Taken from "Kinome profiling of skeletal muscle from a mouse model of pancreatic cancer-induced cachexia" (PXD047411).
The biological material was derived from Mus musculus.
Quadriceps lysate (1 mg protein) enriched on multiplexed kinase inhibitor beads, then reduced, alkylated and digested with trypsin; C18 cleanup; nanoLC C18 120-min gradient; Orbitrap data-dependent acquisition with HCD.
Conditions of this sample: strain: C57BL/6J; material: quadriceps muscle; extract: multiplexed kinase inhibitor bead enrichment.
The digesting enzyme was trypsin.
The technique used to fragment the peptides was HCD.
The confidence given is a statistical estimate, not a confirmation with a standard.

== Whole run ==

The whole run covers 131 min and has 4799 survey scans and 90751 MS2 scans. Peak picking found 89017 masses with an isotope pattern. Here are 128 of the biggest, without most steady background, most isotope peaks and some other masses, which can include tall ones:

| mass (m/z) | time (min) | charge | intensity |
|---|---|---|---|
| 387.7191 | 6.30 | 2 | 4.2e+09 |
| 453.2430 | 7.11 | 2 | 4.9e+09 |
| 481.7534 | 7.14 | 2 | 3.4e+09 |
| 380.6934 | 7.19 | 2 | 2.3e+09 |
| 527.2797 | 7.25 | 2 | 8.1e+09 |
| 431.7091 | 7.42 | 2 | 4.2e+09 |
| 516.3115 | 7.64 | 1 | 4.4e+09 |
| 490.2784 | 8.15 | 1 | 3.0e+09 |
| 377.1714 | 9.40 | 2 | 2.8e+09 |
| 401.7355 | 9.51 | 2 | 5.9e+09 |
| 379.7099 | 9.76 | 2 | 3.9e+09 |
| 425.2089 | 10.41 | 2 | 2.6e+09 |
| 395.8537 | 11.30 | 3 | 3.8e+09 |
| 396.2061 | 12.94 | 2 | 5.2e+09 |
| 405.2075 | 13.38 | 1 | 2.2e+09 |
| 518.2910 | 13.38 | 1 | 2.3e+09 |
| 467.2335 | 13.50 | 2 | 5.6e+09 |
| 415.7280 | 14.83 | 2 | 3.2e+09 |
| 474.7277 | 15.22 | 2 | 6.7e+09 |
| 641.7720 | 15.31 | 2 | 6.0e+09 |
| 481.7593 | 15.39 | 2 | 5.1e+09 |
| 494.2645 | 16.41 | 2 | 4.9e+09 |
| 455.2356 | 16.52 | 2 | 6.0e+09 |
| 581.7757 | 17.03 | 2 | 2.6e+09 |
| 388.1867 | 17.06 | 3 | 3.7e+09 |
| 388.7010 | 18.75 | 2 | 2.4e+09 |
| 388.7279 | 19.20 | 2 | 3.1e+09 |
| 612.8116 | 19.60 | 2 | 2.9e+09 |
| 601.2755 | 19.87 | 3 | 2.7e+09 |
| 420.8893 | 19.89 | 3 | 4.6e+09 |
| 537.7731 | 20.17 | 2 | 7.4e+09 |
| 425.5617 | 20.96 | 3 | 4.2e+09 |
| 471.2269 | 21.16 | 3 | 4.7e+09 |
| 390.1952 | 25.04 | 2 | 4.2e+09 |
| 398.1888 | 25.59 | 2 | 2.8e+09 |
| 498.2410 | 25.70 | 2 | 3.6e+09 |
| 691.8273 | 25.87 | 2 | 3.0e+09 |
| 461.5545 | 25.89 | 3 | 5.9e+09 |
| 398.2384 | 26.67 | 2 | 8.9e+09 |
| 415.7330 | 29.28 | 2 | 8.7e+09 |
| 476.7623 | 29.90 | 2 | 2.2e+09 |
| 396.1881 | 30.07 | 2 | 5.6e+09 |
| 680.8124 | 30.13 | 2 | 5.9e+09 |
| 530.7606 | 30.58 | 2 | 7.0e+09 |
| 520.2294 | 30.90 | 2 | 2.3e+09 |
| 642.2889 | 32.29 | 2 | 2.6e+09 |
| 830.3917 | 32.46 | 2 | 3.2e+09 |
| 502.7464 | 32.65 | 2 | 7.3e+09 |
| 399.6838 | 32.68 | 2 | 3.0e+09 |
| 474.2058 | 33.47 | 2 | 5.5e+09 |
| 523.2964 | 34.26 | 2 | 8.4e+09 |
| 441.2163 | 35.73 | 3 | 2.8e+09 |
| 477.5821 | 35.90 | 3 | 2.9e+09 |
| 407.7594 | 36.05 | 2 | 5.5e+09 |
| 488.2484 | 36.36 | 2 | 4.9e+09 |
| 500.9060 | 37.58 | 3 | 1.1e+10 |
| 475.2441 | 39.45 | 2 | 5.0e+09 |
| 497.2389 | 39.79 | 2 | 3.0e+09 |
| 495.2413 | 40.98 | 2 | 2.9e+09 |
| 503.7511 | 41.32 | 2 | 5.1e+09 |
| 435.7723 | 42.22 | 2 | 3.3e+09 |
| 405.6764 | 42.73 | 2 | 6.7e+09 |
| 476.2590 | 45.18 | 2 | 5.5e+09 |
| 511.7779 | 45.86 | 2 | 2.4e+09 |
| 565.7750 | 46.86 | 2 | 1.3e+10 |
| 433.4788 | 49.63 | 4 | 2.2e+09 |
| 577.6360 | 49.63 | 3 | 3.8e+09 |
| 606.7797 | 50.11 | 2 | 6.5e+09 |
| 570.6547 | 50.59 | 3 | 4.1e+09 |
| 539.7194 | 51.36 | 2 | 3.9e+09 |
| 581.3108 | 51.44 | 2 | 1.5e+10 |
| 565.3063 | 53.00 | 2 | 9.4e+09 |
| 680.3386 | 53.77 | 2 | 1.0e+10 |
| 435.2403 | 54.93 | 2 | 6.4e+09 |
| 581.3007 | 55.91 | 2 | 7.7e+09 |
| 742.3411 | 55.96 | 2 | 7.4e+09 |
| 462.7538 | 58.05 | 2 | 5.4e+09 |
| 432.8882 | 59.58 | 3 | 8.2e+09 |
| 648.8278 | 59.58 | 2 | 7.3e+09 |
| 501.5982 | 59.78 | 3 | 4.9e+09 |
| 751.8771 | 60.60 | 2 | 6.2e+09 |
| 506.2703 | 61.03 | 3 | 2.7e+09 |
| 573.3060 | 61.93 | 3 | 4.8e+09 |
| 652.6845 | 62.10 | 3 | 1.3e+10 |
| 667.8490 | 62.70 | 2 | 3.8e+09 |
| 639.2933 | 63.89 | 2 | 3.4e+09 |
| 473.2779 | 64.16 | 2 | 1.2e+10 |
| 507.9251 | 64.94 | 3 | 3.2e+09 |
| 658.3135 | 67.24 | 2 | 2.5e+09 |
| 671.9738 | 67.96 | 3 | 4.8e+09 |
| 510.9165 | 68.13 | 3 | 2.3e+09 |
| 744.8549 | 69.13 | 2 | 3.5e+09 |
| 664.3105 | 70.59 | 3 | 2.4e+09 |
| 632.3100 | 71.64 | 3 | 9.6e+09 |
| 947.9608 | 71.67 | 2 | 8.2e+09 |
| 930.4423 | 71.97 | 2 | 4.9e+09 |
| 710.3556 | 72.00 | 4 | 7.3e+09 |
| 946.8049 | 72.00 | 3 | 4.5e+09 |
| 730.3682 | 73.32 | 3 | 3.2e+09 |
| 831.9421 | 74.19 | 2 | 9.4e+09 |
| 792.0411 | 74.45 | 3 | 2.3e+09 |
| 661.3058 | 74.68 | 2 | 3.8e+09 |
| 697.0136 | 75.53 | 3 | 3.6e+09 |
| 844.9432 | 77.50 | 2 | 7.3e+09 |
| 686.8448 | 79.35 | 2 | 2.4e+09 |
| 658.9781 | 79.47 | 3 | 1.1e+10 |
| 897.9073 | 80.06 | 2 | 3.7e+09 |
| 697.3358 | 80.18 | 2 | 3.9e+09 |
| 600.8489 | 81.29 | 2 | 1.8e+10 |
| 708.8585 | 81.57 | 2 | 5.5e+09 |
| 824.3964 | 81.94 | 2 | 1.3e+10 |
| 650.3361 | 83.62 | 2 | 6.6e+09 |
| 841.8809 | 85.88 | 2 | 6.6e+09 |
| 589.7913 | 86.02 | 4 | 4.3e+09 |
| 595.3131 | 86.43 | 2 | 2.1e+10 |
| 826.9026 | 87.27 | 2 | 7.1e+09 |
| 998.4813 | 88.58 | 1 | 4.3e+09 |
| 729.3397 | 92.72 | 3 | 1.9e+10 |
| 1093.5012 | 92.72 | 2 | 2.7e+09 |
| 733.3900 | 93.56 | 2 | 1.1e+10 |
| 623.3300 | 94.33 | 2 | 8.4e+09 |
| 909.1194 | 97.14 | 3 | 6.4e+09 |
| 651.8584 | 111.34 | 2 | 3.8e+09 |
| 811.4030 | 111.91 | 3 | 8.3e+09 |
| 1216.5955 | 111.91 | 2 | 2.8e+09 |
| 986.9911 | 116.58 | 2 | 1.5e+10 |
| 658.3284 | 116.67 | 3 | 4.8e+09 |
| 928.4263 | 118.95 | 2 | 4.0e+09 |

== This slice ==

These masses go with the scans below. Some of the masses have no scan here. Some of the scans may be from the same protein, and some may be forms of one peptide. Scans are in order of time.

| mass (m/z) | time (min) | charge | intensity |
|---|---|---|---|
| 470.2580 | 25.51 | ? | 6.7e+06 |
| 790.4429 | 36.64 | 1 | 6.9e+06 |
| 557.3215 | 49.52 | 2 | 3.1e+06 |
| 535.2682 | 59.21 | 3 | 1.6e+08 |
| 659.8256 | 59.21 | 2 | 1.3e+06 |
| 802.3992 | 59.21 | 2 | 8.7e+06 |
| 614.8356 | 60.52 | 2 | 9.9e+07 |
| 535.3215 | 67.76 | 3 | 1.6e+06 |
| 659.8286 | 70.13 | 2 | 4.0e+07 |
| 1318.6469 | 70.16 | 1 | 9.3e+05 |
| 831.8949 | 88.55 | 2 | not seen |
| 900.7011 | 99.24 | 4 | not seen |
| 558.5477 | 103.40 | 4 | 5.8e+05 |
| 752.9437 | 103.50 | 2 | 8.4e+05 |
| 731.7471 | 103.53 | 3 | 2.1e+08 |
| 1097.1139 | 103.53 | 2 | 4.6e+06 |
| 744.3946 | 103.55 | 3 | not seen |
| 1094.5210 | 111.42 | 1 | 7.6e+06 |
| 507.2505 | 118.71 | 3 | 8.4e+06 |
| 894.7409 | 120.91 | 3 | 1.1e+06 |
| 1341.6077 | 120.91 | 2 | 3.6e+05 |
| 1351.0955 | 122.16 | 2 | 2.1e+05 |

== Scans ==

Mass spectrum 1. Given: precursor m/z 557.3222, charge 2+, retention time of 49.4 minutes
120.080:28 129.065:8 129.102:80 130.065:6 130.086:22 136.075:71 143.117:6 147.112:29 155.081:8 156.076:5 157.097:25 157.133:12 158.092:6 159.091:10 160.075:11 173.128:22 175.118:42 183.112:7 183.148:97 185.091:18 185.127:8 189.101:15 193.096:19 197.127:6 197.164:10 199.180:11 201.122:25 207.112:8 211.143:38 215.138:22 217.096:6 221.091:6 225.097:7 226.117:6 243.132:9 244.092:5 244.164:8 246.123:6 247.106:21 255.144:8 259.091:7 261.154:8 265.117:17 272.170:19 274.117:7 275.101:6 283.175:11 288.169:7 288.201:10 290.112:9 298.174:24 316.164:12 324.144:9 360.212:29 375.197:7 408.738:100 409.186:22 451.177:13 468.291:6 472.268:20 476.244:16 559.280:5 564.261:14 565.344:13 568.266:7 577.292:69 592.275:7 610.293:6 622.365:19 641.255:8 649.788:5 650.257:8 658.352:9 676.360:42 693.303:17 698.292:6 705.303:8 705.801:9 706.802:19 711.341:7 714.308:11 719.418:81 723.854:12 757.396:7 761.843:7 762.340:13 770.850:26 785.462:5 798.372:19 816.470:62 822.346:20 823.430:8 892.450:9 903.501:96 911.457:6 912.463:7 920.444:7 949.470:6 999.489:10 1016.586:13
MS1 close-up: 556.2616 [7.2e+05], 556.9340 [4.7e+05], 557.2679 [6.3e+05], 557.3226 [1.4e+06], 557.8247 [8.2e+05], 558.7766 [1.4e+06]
Top candidate: PISPPGPPVPR - confident
Peaks accounted for: y1-NH3 158.092, y1 175.118, a2 183.148, b2 211.143, y2-NH3 255.144, y2 272.170, y5++ 283.175, b3 298.174, y7++ 360.212, y8++ 408.738, y4 468.291, y5 565.344, y6 622.365, y7 719.418, y8 816.470, y9 903.501, y10 1016.586

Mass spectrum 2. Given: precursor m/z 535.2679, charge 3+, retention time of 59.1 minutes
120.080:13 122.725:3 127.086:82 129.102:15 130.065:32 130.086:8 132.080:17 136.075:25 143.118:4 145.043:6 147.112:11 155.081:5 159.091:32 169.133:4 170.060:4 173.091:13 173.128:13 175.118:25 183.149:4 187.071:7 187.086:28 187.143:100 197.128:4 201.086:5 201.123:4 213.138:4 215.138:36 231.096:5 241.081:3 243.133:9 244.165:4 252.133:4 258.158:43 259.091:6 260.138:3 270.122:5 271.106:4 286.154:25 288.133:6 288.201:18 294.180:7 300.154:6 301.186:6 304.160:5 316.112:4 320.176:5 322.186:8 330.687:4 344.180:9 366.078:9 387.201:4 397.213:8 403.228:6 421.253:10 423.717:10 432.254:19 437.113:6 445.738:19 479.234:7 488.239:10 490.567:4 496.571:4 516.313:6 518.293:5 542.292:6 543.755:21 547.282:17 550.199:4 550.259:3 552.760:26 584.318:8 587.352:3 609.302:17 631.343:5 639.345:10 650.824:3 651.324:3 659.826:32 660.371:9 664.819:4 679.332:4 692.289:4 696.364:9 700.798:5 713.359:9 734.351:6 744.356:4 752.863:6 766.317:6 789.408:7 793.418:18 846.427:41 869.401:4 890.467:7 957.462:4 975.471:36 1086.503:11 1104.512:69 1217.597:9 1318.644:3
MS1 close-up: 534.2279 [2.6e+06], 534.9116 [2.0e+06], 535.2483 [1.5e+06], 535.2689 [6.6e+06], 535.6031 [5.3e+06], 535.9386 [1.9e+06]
Top candidate: VWTIEEGELDKER - confident
Peaks accounted for: W immonium 159.091, y1 175.118, int EG 187.071, int TI-CO 187.143, int TI-H2O 197.128, int TI 215.138, int EE-CO 231.096, int EE-H2O 241.081, int IE 243.133, a2 258.158, int EE 259.091, int WT-CO 260.138, int WT-H2O 270.122, b2 286.154, int WT 288.133, int GEL 300.154, y2 304.160, int EEG 316.112, y5++ 330.687, int TIE 344.180, b3 387.201, y7++ 423.717, y3 432.254, y8-H2O++ 479.234, y8++ 488.239, y9-H2O++ 543.755, y4 547.282, y9++ 552.760, y10++ 609.302, b11++ 650.824, b11++ iso1 651.324, y11++ 659.826, y5 660.371, y12-NH3++ 744.356, y12++ 752.863, y6 789.408, y7 846.427, y8-H2O 957.462, y8 975.471, y9-H2O 1086.503, y9 1104.512, y10 1217.597, y11 1318.644

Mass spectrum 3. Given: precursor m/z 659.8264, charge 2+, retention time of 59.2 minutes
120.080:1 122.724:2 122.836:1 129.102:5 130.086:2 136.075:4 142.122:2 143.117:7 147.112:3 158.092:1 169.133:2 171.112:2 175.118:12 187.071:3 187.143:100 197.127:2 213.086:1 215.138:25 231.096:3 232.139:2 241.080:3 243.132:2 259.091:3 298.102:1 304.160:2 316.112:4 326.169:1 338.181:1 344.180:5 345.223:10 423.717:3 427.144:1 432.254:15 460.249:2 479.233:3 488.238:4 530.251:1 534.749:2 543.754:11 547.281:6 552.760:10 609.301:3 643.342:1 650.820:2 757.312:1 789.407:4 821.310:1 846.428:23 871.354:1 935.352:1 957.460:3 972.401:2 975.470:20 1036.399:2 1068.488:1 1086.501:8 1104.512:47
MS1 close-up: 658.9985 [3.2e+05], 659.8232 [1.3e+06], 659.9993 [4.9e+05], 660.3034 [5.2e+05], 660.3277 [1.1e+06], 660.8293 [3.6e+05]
Compared with scan 2, the neutral mass is about 285.14 Da lighter. The two peak together, so the shorter may have broken off the longer in the ion source. Recurring here: scan 2's y6, y7, y7++, y8, y8++, y9, y9++ and y10++.
Top candidate: TIEEGELDKER - confident
Peaks accounted for: y1-NH3 158.092, y1 175.118, int EG 187.071, a2 187.143, b2-H2O 197.127, b2 215.138, int EE-CO 231.096, int EE-H2O 241.080, int IE 243.132, int EE 259.091, int EEG-H2O 298.102, y2 304.160, int EEG 316.112, b3-H2O 326.169, b3 344.180, y7++ 423.717, y3 432.254, y8-H2O++ 479.233, y8++ 488.238, y9-H2O++ 543.754, y4 547.281, y9++ 552.760, y10++ 609.301, y5-NH3 643.342, precursor-H2O++ 650.820, y6 789.407, y7 846.428, y8-H2O 957.460, y8 975.470, y9-H2O 1086.501, y9 1104.512

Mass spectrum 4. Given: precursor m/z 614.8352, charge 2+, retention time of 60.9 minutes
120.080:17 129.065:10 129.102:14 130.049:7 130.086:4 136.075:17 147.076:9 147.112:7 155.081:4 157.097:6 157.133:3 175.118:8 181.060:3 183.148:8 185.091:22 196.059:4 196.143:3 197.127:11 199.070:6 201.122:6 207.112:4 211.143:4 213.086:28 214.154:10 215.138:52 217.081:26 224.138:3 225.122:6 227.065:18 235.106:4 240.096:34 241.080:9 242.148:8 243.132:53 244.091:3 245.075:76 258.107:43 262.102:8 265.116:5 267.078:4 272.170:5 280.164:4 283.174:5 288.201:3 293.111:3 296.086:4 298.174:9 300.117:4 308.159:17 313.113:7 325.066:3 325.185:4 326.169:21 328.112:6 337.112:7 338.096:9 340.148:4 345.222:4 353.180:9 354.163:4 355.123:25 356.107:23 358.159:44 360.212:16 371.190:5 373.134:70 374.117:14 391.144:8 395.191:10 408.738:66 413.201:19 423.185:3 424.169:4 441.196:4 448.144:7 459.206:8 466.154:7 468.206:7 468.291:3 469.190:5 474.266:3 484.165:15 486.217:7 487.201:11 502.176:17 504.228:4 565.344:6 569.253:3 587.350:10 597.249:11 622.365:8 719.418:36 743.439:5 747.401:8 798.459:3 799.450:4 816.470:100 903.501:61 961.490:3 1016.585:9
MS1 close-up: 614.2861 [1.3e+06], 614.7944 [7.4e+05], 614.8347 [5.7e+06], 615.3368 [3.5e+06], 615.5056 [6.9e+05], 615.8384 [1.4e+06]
Against scan 1, the neutral mass is about 115.03 Da heavier. The peaks in common include that scan's y5, y6, y7, y7++, y8, y8++, y9 and y10. Moved by the same mass: scan 1's b2 to 326.169 (b3 here), b3 to 413.201 (b4 here).
Top candidate: DPISPPGPPVPR - confident
Peaks accounted for: y1 175.118, a2 185.091, b2 213.086, y2 272.170, a3 298.174, b3-H2O 308.159, b3 326.169, y7++ 360.212, b4-H2O 395.191, y8++ 408.738, b4 413.201, y4 468.291, y5 565.344, y6 622.365, y7 719.418, y8-NH3 799.450, y8 816.470, y9 903.501, y10 1016.585

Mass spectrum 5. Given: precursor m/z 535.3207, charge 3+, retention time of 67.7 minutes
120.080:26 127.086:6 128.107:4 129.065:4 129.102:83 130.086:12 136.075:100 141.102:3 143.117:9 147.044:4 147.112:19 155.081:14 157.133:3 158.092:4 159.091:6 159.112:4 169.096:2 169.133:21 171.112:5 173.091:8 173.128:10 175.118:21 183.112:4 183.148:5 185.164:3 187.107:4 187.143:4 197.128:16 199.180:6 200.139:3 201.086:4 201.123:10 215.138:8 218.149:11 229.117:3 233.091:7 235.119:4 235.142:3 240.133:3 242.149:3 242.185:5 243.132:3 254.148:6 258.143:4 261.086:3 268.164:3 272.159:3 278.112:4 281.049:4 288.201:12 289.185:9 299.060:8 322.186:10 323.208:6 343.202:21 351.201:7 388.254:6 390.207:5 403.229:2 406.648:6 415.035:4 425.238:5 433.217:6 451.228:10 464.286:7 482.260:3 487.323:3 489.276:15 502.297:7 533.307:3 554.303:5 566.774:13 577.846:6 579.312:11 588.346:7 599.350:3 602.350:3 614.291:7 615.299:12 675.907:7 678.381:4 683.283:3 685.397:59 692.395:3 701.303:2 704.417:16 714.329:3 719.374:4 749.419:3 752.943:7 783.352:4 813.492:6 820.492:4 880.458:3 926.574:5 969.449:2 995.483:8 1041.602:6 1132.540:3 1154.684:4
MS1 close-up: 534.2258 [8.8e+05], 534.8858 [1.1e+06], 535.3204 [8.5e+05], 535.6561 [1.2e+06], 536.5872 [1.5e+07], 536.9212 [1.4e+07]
Top candidate: VPGPVLDLKPVVTNR - confident
Peaks accounted for: y1-NH3 158.092, a2 169.133, y1 175.118, b2 197.128, b3 254.148, a4 323.208, y6++ 343.202, b4 351.201, y3 390.207, int PVLD 425.238, int PGPVL 464.286, y4 489.276, y14+++ 502.297, y10++ 577.846, int PGPVLD 579.312, y5 588.346, y12++ 675.907, b7 678.381, y6 685.397, y13++ 704.417, y14++ 752.943, y7 813.492, y8 926.574, y9 1041.602, y10 1154.684

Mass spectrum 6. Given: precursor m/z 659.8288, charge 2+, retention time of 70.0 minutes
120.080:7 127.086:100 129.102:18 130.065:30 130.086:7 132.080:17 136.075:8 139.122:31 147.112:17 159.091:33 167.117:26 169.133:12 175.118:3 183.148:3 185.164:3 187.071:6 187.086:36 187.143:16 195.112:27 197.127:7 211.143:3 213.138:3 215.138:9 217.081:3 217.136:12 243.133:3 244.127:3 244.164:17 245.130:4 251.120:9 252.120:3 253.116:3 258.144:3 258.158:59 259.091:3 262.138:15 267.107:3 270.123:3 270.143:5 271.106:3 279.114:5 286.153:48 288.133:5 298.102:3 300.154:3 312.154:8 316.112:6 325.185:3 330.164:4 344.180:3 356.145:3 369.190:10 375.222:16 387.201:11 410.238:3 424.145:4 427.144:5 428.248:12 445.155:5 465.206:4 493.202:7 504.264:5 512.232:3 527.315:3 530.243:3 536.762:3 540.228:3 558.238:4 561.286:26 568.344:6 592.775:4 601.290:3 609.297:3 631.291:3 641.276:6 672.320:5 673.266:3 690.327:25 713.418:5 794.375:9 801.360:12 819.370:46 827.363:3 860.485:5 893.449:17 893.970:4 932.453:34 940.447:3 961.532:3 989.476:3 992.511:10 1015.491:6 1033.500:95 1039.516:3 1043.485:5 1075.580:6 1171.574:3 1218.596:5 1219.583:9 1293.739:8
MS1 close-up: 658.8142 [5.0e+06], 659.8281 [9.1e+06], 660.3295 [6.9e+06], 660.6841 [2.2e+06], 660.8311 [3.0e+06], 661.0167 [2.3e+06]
Compared with scan 2, this peptide measures about 285.14 Da lighter. Shared peaks include that scan's b2 and b3. Shifted by that mass: scan 2's y3 to 147.112 (y1 here), y4 to 262.138 (y2 here), y5 to 375.222 (y3 here), y6 to 504.264 (y4 here), y7 to 561.286 (y5 here).
Top candidate: VWTIEEGELDK - confident
Peaks accounted for: y1-H2O 129.102, y1-NH3 130.086, y1 147.112, W immonium 159.091, int EG 187.071, int TI-CO 187.143, int TI-H2O 197.127, int TI 215.138, int IE 243.133, y2-H2O 244.127, a2 258.158, int EE 259.091, y2 262.138, int WT-H2O 270.123, b2 286.153, int WT 288.133, int EEG-H2O 298.102, int GEL 300.154, int EEG 316.112, int TIE 344.180, b3-H2O 369.190, y3 375.222, b3 387.201, int EEGE 445.155, y4 504.264, y5 561.286, y10-H2O++ 601.290, y6-H2O 672.320, y6 690.327, y7-H2O 801.360, y7 819.370, y8 932.453, y9-H2O 1015.491, y9 1033.500, y10 1219.583
Probable co-eluting peptide: IMNTFSVVPSPK (2+), giving y2 244.164, b2 245.130, y4 428.248, y5 527.315, y7 713.418, y8 860.485, y9 961.532, y10 1075.580

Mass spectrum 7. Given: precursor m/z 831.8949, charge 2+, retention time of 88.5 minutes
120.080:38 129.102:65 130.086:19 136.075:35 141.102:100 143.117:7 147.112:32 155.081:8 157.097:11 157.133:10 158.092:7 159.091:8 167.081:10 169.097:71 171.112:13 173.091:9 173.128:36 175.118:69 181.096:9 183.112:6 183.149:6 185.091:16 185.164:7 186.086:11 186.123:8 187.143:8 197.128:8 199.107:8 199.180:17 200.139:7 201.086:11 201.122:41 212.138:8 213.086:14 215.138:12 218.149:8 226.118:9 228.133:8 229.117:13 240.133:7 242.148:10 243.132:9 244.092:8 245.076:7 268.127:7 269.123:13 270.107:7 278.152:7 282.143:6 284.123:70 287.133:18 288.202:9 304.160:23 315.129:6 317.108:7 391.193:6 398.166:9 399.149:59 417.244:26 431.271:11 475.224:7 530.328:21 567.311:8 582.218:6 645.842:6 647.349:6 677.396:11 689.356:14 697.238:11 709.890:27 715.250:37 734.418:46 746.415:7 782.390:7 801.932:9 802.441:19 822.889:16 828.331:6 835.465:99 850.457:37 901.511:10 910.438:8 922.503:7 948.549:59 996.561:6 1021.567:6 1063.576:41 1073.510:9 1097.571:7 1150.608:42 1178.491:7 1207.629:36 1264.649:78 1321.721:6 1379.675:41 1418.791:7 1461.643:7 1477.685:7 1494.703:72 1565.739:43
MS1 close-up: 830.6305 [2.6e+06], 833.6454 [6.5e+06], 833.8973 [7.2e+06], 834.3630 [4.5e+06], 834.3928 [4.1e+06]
Top candidate: PADDGGSDITGFIIER - confident
Peaks accounted for: F immonium 120.080, a2 141.102, y1-NH3 158.092, b2 169.097, y1 175.118, int IT-CO 187.143, int IT-H2O 197.128, int DI-CO 201.122, int IT 215.138, int DI 229.117, int IE 243.132, b3 284.123, y2-NH3 287.133, y2 304.160, int DGGS 317.108, b4 399.149, y3 417.244, y4 530.328, b7-H2O 582.218, y5 677.396, b8-H2O 697.238, b8 715.250, y6 734.418, precursor-H2O++ 822.889, b9 828.331, y7 835.465, y8 948.549, y9 1063.576, y10 1150.608, y11 1207.629, y12 1264.649, y13 1379.675, y14-NH3 1477.685, y14 1494.703, y15 1565.739

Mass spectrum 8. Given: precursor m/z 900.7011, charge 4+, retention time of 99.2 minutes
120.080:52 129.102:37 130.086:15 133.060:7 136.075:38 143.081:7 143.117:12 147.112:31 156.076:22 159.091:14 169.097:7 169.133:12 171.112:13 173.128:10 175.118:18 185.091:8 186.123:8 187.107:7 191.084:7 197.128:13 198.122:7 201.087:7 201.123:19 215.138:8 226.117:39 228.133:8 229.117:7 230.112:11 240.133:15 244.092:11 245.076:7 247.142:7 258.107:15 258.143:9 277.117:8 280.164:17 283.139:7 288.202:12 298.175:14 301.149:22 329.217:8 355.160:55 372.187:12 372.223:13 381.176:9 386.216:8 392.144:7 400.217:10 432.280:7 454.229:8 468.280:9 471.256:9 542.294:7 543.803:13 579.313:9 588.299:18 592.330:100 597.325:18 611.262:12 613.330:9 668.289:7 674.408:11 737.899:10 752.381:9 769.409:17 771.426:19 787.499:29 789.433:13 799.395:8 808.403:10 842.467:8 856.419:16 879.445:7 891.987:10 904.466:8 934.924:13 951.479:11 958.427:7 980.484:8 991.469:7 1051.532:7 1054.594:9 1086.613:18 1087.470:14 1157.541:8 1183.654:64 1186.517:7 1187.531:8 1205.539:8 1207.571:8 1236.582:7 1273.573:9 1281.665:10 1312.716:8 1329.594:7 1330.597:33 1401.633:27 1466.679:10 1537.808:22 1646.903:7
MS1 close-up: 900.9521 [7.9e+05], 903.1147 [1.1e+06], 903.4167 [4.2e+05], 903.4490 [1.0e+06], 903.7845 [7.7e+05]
Top candidate: VSAVNAAGEGPPGETEPVTVAEPQEPPTVELDVSVK - probable
Peaks accounted for: y1-H2O 129.102, y1-NH3 130.086, y1 147.112, b2-H2O 169.097, b2 187.107, b3-H2O 240.133, int GEG 244.092, int AGE 258.107, b3 258.143, int PVT-H2O 280.164, int PVT 298.175, int EPQ 355.160, int SAVN 372.187, int EGPP 381.176, y7-H2O++ 386.216, y4 432.280, b5-NH3 454.229, int PVTVA 468.280, b5 471.256, b6 542.294, y10++ 543.803, y11++ 592.330, int PVTVAE 597.325, int PPGETE 611.262, b7 613.330, y14++ 769.409, y7-H2O 771.426, y7 789.433, b9 799.395, b10 856.419, y10 1086.613, y11 1183.654, b14 1236.582, b16 1466.679, y14 1537.808

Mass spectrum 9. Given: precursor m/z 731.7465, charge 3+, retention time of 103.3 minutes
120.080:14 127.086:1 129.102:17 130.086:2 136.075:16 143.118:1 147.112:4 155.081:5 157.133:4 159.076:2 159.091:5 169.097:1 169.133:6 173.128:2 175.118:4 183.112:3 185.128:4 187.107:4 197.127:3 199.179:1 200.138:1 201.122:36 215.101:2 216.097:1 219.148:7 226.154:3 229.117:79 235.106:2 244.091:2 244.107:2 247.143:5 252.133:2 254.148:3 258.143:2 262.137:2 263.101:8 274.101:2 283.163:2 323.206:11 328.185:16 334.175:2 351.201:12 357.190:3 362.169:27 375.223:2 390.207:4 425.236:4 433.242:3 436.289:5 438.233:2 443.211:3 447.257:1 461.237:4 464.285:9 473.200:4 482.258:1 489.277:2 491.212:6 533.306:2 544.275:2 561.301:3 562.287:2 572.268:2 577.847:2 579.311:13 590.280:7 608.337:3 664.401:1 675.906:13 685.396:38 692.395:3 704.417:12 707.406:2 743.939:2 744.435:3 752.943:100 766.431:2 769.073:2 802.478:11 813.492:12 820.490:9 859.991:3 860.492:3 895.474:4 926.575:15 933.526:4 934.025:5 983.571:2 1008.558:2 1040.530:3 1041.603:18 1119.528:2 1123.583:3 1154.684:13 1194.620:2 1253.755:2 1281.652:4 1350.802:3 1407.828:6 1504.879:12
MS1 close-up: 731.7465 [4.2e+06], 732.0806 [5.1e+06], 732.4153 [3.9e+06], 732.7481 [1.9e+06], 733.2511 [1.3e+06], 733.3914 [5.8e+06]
Relative to scan 5, this peptide measures about 589.28 Da heavier. The peaks in common include that scan's y7, y8, y9, y10, y10++, y12++, y13++ and y14++.
Top candidate: VEVFDVPGPVLDLKPVVTNR - confident
Peaks accounted for: F immonium 120.080, int PG-CO 127.086, int PG 155.081, int VP-CO 169.133, y1 175.118, int DV-CO 187.107, int VP 197.127, a2 201.122, int DV 215.101, int TN 216.097, int VF-CO 219.148, int KP 226.154, b2 229.117, int FD-CO 235.106, int VF 247.143, int PGP 252.133, int VPG 254.148, int FD 263.101, b3 328.185, int VPGP 351.201, int VFD 362.169, y3 390.207, int PVLD 425.236, int VFDV 461.237, int PGPVL 464.285, y4 489.277, int EVFD 491.212, a5 562.287, b5-H2O 572.268, y10++ 577.847, int PGPVLD 579.311, b5 590.280, y12++ 675.906, y6 685.396, y13++ 704.417, y14-H2O++ 743.939, y14-NH3++ 744.435, y14++ 752.943, y15++ 802.478, y7 813.492, y16++ 859.991, y16++ iso1 860.492, y8 926.575, y17++ 933.526, y17++ iso1 934.025, y9 1041.603, y10 1154.684, y11 1253.755, y12 1350.802, y13 1407.828, y14 1504.879

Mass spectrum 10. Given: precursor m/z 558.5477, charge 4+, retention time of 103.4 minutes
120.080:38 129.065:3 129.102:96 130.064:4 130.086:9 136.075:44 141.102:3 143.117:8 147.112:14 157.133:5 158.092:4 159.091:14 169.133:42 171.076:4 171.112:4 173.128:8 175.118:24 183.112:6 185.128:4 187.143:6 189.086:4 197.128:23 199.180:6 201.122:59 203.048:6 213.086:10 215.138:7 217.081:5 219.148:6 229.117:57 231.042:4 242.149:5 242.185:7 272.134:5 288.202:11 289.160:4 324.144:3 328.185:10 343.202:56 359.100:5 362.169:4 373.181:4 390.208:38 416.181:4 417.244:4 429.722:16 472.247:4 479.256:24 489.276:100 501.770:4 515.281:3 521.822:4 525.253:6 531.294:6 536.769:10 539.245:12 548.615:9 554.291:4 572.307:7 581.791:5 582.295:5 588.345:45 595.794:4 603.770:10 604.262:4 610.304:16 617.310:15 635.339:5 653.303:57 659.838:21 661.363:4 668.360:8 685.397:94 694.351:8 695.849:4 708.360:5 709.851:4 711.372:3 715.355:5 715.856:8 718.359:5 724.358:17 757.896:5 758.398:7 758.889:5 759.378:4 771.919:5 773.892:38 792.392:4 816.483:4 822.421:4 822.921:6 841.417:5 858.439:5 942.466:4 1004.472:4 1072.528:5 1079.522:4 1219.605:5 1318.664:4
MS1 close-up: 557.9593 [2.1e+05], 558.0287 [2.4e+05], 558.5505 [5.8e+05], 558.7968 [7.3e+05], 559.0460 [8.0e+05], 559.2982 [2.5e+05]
Top candidate: VEVFDVPGPVLDLKPVVTNR and a calcium ion in place of two protons (+37.947 Da), position not fixed by the fragments - possible
Peaks accounted for: F immonium 120.080, y1-NH3 158.092, int VP-CO 169.133, y1 175.118, int VP 197.128, a2 201.122, b2 229.117, int LK 242.185, y2-NH3 272.134, y2 289.160, b3 328.185, y6++ 343.202, y3-NH3 373.181, y3 390.208, y4-NH3 472.247, y4 489.276, precursor-NH3++++ 554.291, y5 588.345, y17+++ 635.339, y18+++ 668.360, y6 685.397, y19+++ 711.372, b14++ 773.892, b15++ 822.421, b15++ iso1 822.921

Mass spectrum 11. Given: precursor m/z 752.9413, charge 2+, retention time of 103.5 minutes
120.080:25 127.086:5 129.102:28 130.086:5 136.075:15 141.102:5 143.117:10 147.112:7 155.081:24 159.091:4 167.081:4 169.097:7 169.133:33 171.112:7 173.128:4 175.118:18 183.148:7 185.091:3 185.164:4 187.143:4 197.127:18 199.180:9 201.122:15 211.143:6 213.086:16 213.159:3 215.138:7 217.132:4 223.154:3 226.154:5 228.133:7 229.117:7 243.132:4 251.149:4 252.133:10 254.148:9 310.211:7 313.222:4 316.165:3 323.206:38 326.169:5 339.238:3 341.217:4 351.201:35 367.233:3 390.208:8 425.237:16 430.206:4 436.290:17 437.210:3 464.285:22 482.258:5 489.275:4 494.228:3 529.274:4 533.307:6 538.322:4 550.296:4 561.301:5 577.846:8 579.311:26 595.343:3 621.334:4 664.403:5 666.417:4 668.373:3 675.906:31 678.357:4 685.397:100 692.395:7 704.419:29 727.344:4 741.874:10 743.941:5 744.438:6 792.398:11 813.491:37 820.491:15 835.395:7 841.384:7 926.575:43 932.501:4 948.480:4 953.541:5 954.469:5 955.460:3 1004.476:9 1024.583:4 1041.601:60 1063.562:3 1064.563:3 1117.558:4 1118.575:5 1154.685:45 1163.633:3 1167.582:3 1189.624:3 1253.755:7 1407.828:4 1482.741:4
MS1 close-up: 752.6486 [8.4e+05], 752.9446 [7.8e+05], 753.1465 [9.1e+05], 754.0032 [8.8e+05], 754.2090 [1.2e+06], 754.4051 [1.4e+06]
Compared with scan 5, this peptide measures about 99.07 Da lighter. Shared peaks include scan 5's y6, y7, y8, y9, y10, y10++, y12++ and y13++. Shifted by that mass: scan 5's b3 to 155.081 (b2 here), b4 to 252.133 (b3 here), b7 to 579.311 (b6 here).
Top candidate: PGPVLDLKPVVTNR - confident
Peaks accounted for: a2 127.086, b2 155.081, int PV-CO 169.133, int VT-CO 173.128, y1 175.118, int VL-CO 185.164, int PV 197.127, int VT 201.122, int VL 213.159, int KP 226.154, int LD 229.117, b3 252.133, int GPV 254.148, int PVL 310.211, a4 323.206, int LKP 339.238, b4 351.201, int GPVL 367.233, y3 390.208, int PVLD 425.237, a5 436.290, b5 464.285, y4 489.275, int PVLDL 538.322, b6-H2O 561.301, y10++ 577.846, b6 579.311, a7 664.403, int PVLDLK 666.417, y6-NH3 668.373, y12++ 675.906, y6 685.397, b7 692.395, y13++ 704.419, precursor-H2O++ 743.941, precursor-H2O++ iso1 744.438, y7 813.491, b8 820.491, y8 926.575, y9-NH3 1024.583, y9 1041.601, y10 1154.685, y11 1253.755, y13 1407.828

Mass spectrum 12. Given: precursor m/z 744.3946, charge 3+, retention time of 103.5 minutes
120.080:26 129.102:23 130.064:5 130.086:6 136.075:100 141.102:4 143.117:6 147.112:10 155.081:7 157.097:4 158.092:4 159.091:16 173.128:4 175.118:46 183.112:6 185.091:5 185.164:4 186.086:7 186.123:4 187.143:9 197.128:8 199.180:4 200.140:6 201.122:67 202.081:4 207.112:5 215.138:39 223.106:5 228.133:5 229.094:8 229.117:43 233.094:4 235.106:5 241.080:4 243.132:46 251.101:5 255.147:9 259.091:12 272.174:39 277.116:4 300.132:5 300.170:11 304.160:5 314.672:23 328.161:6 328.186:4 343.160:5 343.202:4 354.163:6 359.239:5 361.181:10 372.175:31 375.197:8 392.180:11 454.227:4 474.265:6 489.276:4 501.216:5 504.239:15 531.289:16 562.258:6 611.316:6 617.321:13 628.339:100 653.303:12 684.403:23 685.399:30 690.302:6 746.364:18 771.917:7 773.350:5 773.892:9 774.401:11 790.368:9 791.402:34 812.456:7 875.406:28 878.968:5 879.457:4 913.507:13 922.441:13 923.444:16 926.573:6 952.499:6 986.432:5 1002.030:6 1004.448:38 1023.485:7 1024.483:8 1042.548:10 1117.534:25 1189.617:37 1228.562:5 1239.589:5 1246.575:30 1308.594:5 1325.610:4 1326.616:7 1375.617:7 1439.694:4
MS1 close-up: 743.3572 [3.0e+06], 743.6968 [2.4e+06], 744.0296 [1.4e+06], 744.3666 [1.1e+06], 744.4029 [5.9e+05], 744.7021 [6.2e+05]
Top candidate: VEVFDVPGPVLDLKPVVTNR with a calcium ion in place of two protons (+37.947 Da) (unlocalised) - possible
Peaks accounted for: F immonium 120.080, y1-NH3 158.092, y1 175.118, a2 201.122, b2 229.117, b3 328.186, y6++ 343.202, y4 489.276, y6 685.399, y14++ 771.917, b14++ 773.892, b14++ iso1 774.401, y16++ 878.968, y8 926.573, y17++ 952.499, y18++ 1002.030

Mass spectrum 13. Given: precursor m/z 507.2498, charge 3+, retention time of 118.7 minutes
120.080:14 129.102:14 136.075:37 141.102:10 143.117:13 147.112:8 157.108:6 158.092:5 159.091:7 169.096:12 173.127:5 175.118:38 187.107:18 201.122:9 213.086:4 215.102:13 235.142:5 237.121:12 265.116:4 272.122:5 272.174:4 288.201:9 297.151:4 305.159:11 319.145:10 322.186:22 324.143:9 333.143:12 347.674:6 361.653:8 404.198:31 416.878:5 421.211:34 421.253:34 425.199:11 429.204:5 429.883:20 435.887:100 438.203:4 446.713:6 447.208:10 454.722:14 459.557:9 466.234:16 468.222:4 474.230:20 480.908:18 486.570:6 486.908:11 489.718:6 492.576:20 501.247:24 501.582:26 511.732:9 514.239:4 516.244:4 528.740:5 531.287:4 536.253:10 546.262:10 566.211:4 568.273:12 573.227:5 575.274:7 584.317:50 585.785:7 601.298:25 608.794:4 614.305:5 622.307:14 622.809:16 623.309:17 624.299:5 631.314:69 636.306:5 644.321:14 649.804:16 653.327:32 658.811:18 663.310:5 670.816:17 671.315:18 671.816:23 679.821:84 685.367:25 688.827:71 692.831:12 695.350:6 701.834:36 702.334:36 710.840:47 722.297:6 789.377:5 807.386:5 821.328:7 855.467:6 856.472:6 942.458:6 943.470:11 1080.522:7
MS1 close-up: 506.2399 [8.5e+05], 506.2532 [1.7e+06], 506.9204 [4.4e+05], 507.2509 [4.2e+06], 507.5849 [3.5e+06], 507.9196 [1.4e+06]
Top candidate: VDGLLEGLTYVFR and a calcium ion in place of two protons (+37.947 Da), position not fixed by the fragments - probable
Peaks accounted for: F immonium 120.080, Y immonium 136.075, y1-H2O 157.108, y1-NH3 158.092, y1 175.118, a2 187.107, b2 215.102, b3 272.122, y2-NH3 305.159, y2 322.186, y10+++ 416.878, y3 421.253, y11+++ 435.887, y12+++ 474.230, precursor-H2O+++ 501.247, precursor-H2O+++ iso1 501.582, y8++ 511.732, y9++ 568.273, y4 584.317, y11-H2O++ 644.321, y11++ 653.327, y5 685.367, y12-H2O++ 701.834, y12-H2O++ iso1 702.334, y12++ 710.840, b7 722.297, y7 855.467, y7 iso1 856.472

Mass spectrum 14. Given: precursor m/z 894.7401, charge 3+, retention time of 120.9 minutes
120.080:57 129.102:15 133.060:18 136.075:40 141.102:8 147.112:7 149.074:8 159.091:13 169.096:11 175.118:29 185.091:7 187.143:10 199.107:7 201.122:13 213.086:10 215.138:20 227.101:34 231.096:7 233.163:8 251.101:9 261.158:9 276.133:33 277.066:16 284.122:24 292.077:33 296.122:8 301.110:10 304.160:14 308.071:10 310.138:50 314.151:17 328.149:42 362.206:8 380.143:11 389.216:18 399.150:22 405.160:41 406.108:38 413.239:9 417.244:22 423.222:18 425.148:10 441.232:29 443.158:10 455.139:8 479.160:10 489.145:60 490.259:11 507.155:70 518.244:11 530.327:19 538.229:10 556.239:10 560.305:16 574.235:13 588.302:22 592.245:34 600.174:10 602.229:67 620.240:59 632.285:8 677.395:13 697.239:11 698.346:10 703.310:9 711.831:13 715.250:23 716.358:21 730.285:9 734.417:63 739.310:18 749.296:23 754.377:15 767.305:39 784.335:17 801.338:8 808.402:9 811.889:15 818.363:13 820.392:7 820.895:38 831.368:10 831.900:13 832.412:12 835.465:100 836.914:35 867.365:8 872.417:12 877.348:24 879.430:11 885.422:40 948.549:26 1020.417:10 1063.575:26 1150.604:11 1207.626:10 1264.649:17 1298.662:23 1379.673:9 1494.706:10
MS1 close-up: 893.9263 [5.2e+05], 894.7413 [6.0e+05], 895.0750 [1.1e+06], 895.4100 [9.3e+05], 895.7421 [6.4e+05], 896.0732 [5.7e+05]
Compared with scan 7, the neutral mass is about 1019.42 Da heavier. Recurring here: scan 7's y7, y8, y9, y10, y11, y12, y13 and y14.
Top candidate: MC(+57.02)LLNWSDPADDGGSDITGFIIER - confident
Peaks accounted for: F immonium 120.080, W immonium 159.091, y1 175.118, int DPA 284.122, b2 292.077, y2 304.160, int DPAD 399.150, b3 405.160, y3 417.244, b4 518.244, y4 530.327, b5 632.285, y5 677.395, y6 734.417, b6-NH3 801.338, b6 818.363, y16++ 831.900, y7 835.465, y8 948.549, b8 1020.417, y9 1063.575, y10 1150.604, y11 1207.626, y12 1264.649, y13 1379.673, y14 1494.706

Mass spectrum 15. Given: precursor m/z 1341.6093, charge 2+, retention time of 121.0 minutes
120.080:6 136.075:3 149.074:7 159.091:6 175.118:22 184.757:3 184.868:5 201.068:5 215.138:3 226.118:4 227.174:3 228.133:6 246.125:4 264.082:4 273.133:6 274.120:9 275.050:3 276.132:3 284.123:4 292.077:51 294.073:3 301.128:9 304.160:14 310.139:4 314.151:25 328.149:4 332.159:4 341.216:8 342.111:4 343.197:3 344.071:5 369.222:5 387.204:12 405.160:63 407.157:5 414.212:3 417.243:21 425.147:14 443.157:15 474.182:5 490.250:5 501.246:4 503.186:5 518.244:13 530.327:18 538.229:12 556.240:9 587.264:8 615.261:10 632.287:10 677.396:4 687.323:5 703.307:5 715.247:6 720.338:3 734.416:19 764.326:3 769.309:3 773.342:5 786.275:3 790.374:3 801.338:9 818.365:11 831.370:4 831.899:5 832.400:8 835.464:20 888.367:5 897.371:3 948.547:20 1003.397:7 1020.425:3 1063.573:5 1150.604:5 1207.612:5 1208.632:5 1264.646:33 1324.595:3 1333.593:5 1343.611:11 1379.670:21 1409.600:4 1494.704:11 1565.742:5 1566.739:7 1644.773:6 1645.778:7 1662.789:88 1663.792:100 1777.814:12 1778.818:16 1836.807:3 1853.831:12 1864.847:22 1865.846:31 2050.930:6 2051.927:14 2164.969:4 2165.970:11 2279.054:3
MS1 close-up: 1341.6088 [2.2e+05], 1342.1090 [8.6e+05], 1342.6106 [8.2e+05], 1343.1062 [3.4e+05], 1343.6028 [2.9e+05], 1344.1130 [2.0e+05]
Same neutral mass as scan 14, in a different charge state and at about the same time. Shared peaks include scan 14's y7, y8, y9, y10, y12, y13, y14 and y16++.
Top candidate: MC(+57.02)LLNWSDPADDGGSDITGFIIER - confident
Peaks accounted for: F immonium 120.080, W immonium 159.091, y1 175.118, int IT 215.138, int LL 227.174, int LN 228.133, int C(+57.02)L-CO 246.125, a2 264.082, int NW-CO 273.133, int C(+57.02)L 274.120, int DPA 284.123, b2 292.077, int NW 301.128, y2 304.160, int LLN 341.216, int C(+57.02)LL 387.204, b3 405.160, int LNW 414.212, y3 417.243, a4 490.250, int C(+57.02)LLN 501.246, int NWSD 503.186, b4 518.244, y4 530.327, b5-NH3 615.261, b5 632.287, y5 677.396, y6 734.416, a6 790.374, b6-NH3 801.338, b6 818.365, y16++ 831.899, y16++ iso1 832.400, y7 835.464, b7-NH3 888.367, y8 948.547, b8-NH3 1003.397, b8 1020.425, y9 1063.573, y10 1150.604, y12 1264.646, y13 1379.670, y14 1494.704, y15 1565.742, y15 iso1 1566.739, y16-H2O 1644.773, y16-H2O iso1 1645.778, y16 1662.789, y16 iso1 1663.792, y17 1777.814, y17 iso1 1778.818, y18 1864.847, y18 iso1 1865.846, y19 2050.930, y19 iso1 2051.927, y20 2164.969

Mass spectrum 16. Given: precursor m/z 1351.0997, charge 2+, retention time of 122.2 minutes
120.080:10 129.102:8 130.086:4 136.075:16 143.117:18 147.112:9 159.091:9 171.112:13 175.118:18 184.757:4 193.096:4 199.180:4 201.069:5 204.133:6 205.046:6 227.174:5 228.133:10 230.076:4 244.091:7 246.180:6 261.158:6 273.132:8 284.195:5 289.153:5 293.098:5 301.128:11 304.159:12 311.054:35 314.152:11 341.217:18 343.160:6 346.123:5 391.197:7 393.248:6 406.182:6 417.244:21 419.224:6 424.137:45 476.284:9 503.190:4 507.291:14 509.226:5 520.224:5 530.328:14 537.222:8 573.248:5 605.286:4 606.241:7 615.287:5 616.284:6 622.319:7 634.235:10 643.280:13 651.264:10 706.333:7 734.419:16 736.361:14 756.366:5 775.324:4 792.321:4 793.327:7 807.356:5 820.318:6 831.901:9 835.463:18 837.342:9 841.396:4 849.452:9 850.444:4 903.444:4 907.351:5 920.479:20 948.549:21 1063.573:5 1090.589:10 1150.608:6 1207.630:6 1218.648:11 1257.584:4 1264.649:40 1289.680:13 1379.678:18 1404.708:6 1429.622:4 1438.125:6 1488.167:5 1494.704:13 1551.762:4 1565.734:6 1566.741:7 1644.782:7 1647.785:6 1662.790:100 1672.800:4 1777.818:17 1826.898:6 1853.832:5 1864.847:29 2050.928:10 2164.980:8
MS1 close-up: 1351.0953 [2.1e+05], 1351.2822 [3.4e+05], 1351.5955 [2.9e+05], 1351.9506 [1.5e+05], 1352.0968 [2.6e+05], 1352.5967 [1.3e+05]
Top candidate: M(+15.99)C(+57.02)LLN(+0.98)WSDPADDGGSDITGFIIER at M+2 - likely or M(+15.99)C(+57.02)LLNWSDPADDGGSDITGFIIER at M+3 - unlikely
Deamidation and a 13C precursor both add about 1 Da.
Fragments explained for the leading candidate: F immonium 120.080, W immonium 159.091, y1 175.118, int DGG 230.076, y2 304.159, y3 417.244, y4 530.328, y6 734.419, y16++ 831.901, y7 835.463, y8 948.549, y9 1063.573, y10 1150.608, y11 1207.630, y12 1264.649, y13 1379.678, y14 1494.704, y15 1565.734, y15 iso1 1566.741, y16-H2O 1644.782, y16 1662.790, y17 1777.818, y18 1864.847, y19 2050.928

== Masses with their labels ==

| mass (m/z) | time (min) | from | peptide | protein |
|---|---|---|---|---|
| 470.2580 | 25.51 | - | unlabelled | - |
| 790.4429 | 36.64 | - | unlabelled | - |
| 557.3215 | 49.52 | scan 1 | PISPPGPPVPR | Ttn |
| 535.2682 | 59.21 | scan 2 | VWTIEEGELDKER | Ttn |
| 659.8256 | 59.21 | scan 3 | TIEEGELDKER | Ttn |
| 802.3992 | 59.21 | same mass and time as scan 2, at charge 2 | VWTIEEGELDKER | Ttn |
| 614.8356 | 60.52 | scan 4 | DPISPPGPPVPR | Ttn |
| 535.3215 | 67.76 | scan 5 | VPGPVLDLKPVVTNR | Ttn |
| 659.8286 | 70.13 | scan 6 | VWTIEEGELDK | Ttn |
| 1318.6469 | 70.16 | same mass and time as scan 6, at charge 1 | VWTIEEGELDK | Ttn |
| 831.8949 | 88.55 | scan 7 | PADDGGSDITGFIIER | Ttn |
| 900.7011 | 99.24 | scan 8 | VSAVNAAGEGPPGETEPVTVAEPQEPPTVELDVSVK | Ttn |
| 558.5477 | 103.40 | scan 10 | VEVFDVPGPVLDLKPVVTNR and a calcium ion in place of two protons (+37.947 Da), position not fixed by the fragments (only a guess) | Ttn, if the peptide is right |
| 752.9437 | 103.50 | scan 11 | PGPVLDLKPVVTNR | Ttn |
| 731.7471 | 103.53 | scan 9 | VEVFDVPGPVLDLKPVVTNR | Ttn |
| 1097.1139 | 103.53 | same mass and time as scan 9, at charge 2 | VEVFDVPGPVLDLKPVVTNR | Ttn |
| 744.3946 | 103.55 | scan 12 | VEVFDVPGPVLDLKPVVTNR + a calcium ion in place of two protons (+37.947 Da) (site open) (only a guess) | Ttn, if the peptide is right |
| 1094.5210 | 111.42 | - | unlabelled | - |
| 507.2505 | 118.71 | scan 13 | VDGLLEGLTYVFR plus a calcium ion in place of two protons (+37.947 Da), site not determined | Ttn |
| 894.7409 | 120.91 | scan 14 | MC(+57.02)LLNWSDPADDGGSDITGFIIER | Ttn |
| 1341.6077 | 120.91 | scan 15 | MC(+57.02)LLNWSDPADDGGSDITGFIIER | Ttn |
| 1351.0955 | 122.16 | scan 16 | M(+15.99)C(+57.02)LLN(+0.98)WSDPADDGGSDITGFIIER at M+2 (uncertain) | Ttn |

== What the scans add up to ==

- Scans 1, 2, 3, 4, 5, 6, 7, 8, 9, 11, 13, 14, 15 and 16: 12 peptides of Titin (Ttn, A2ASS6). These scans cover residues 16752-16764, 16787-16798, 16865-16900, 16926-16938, 16980-16999 and 17001-17024 of its 35213 residues. Scans 10 and 12 may belong here too.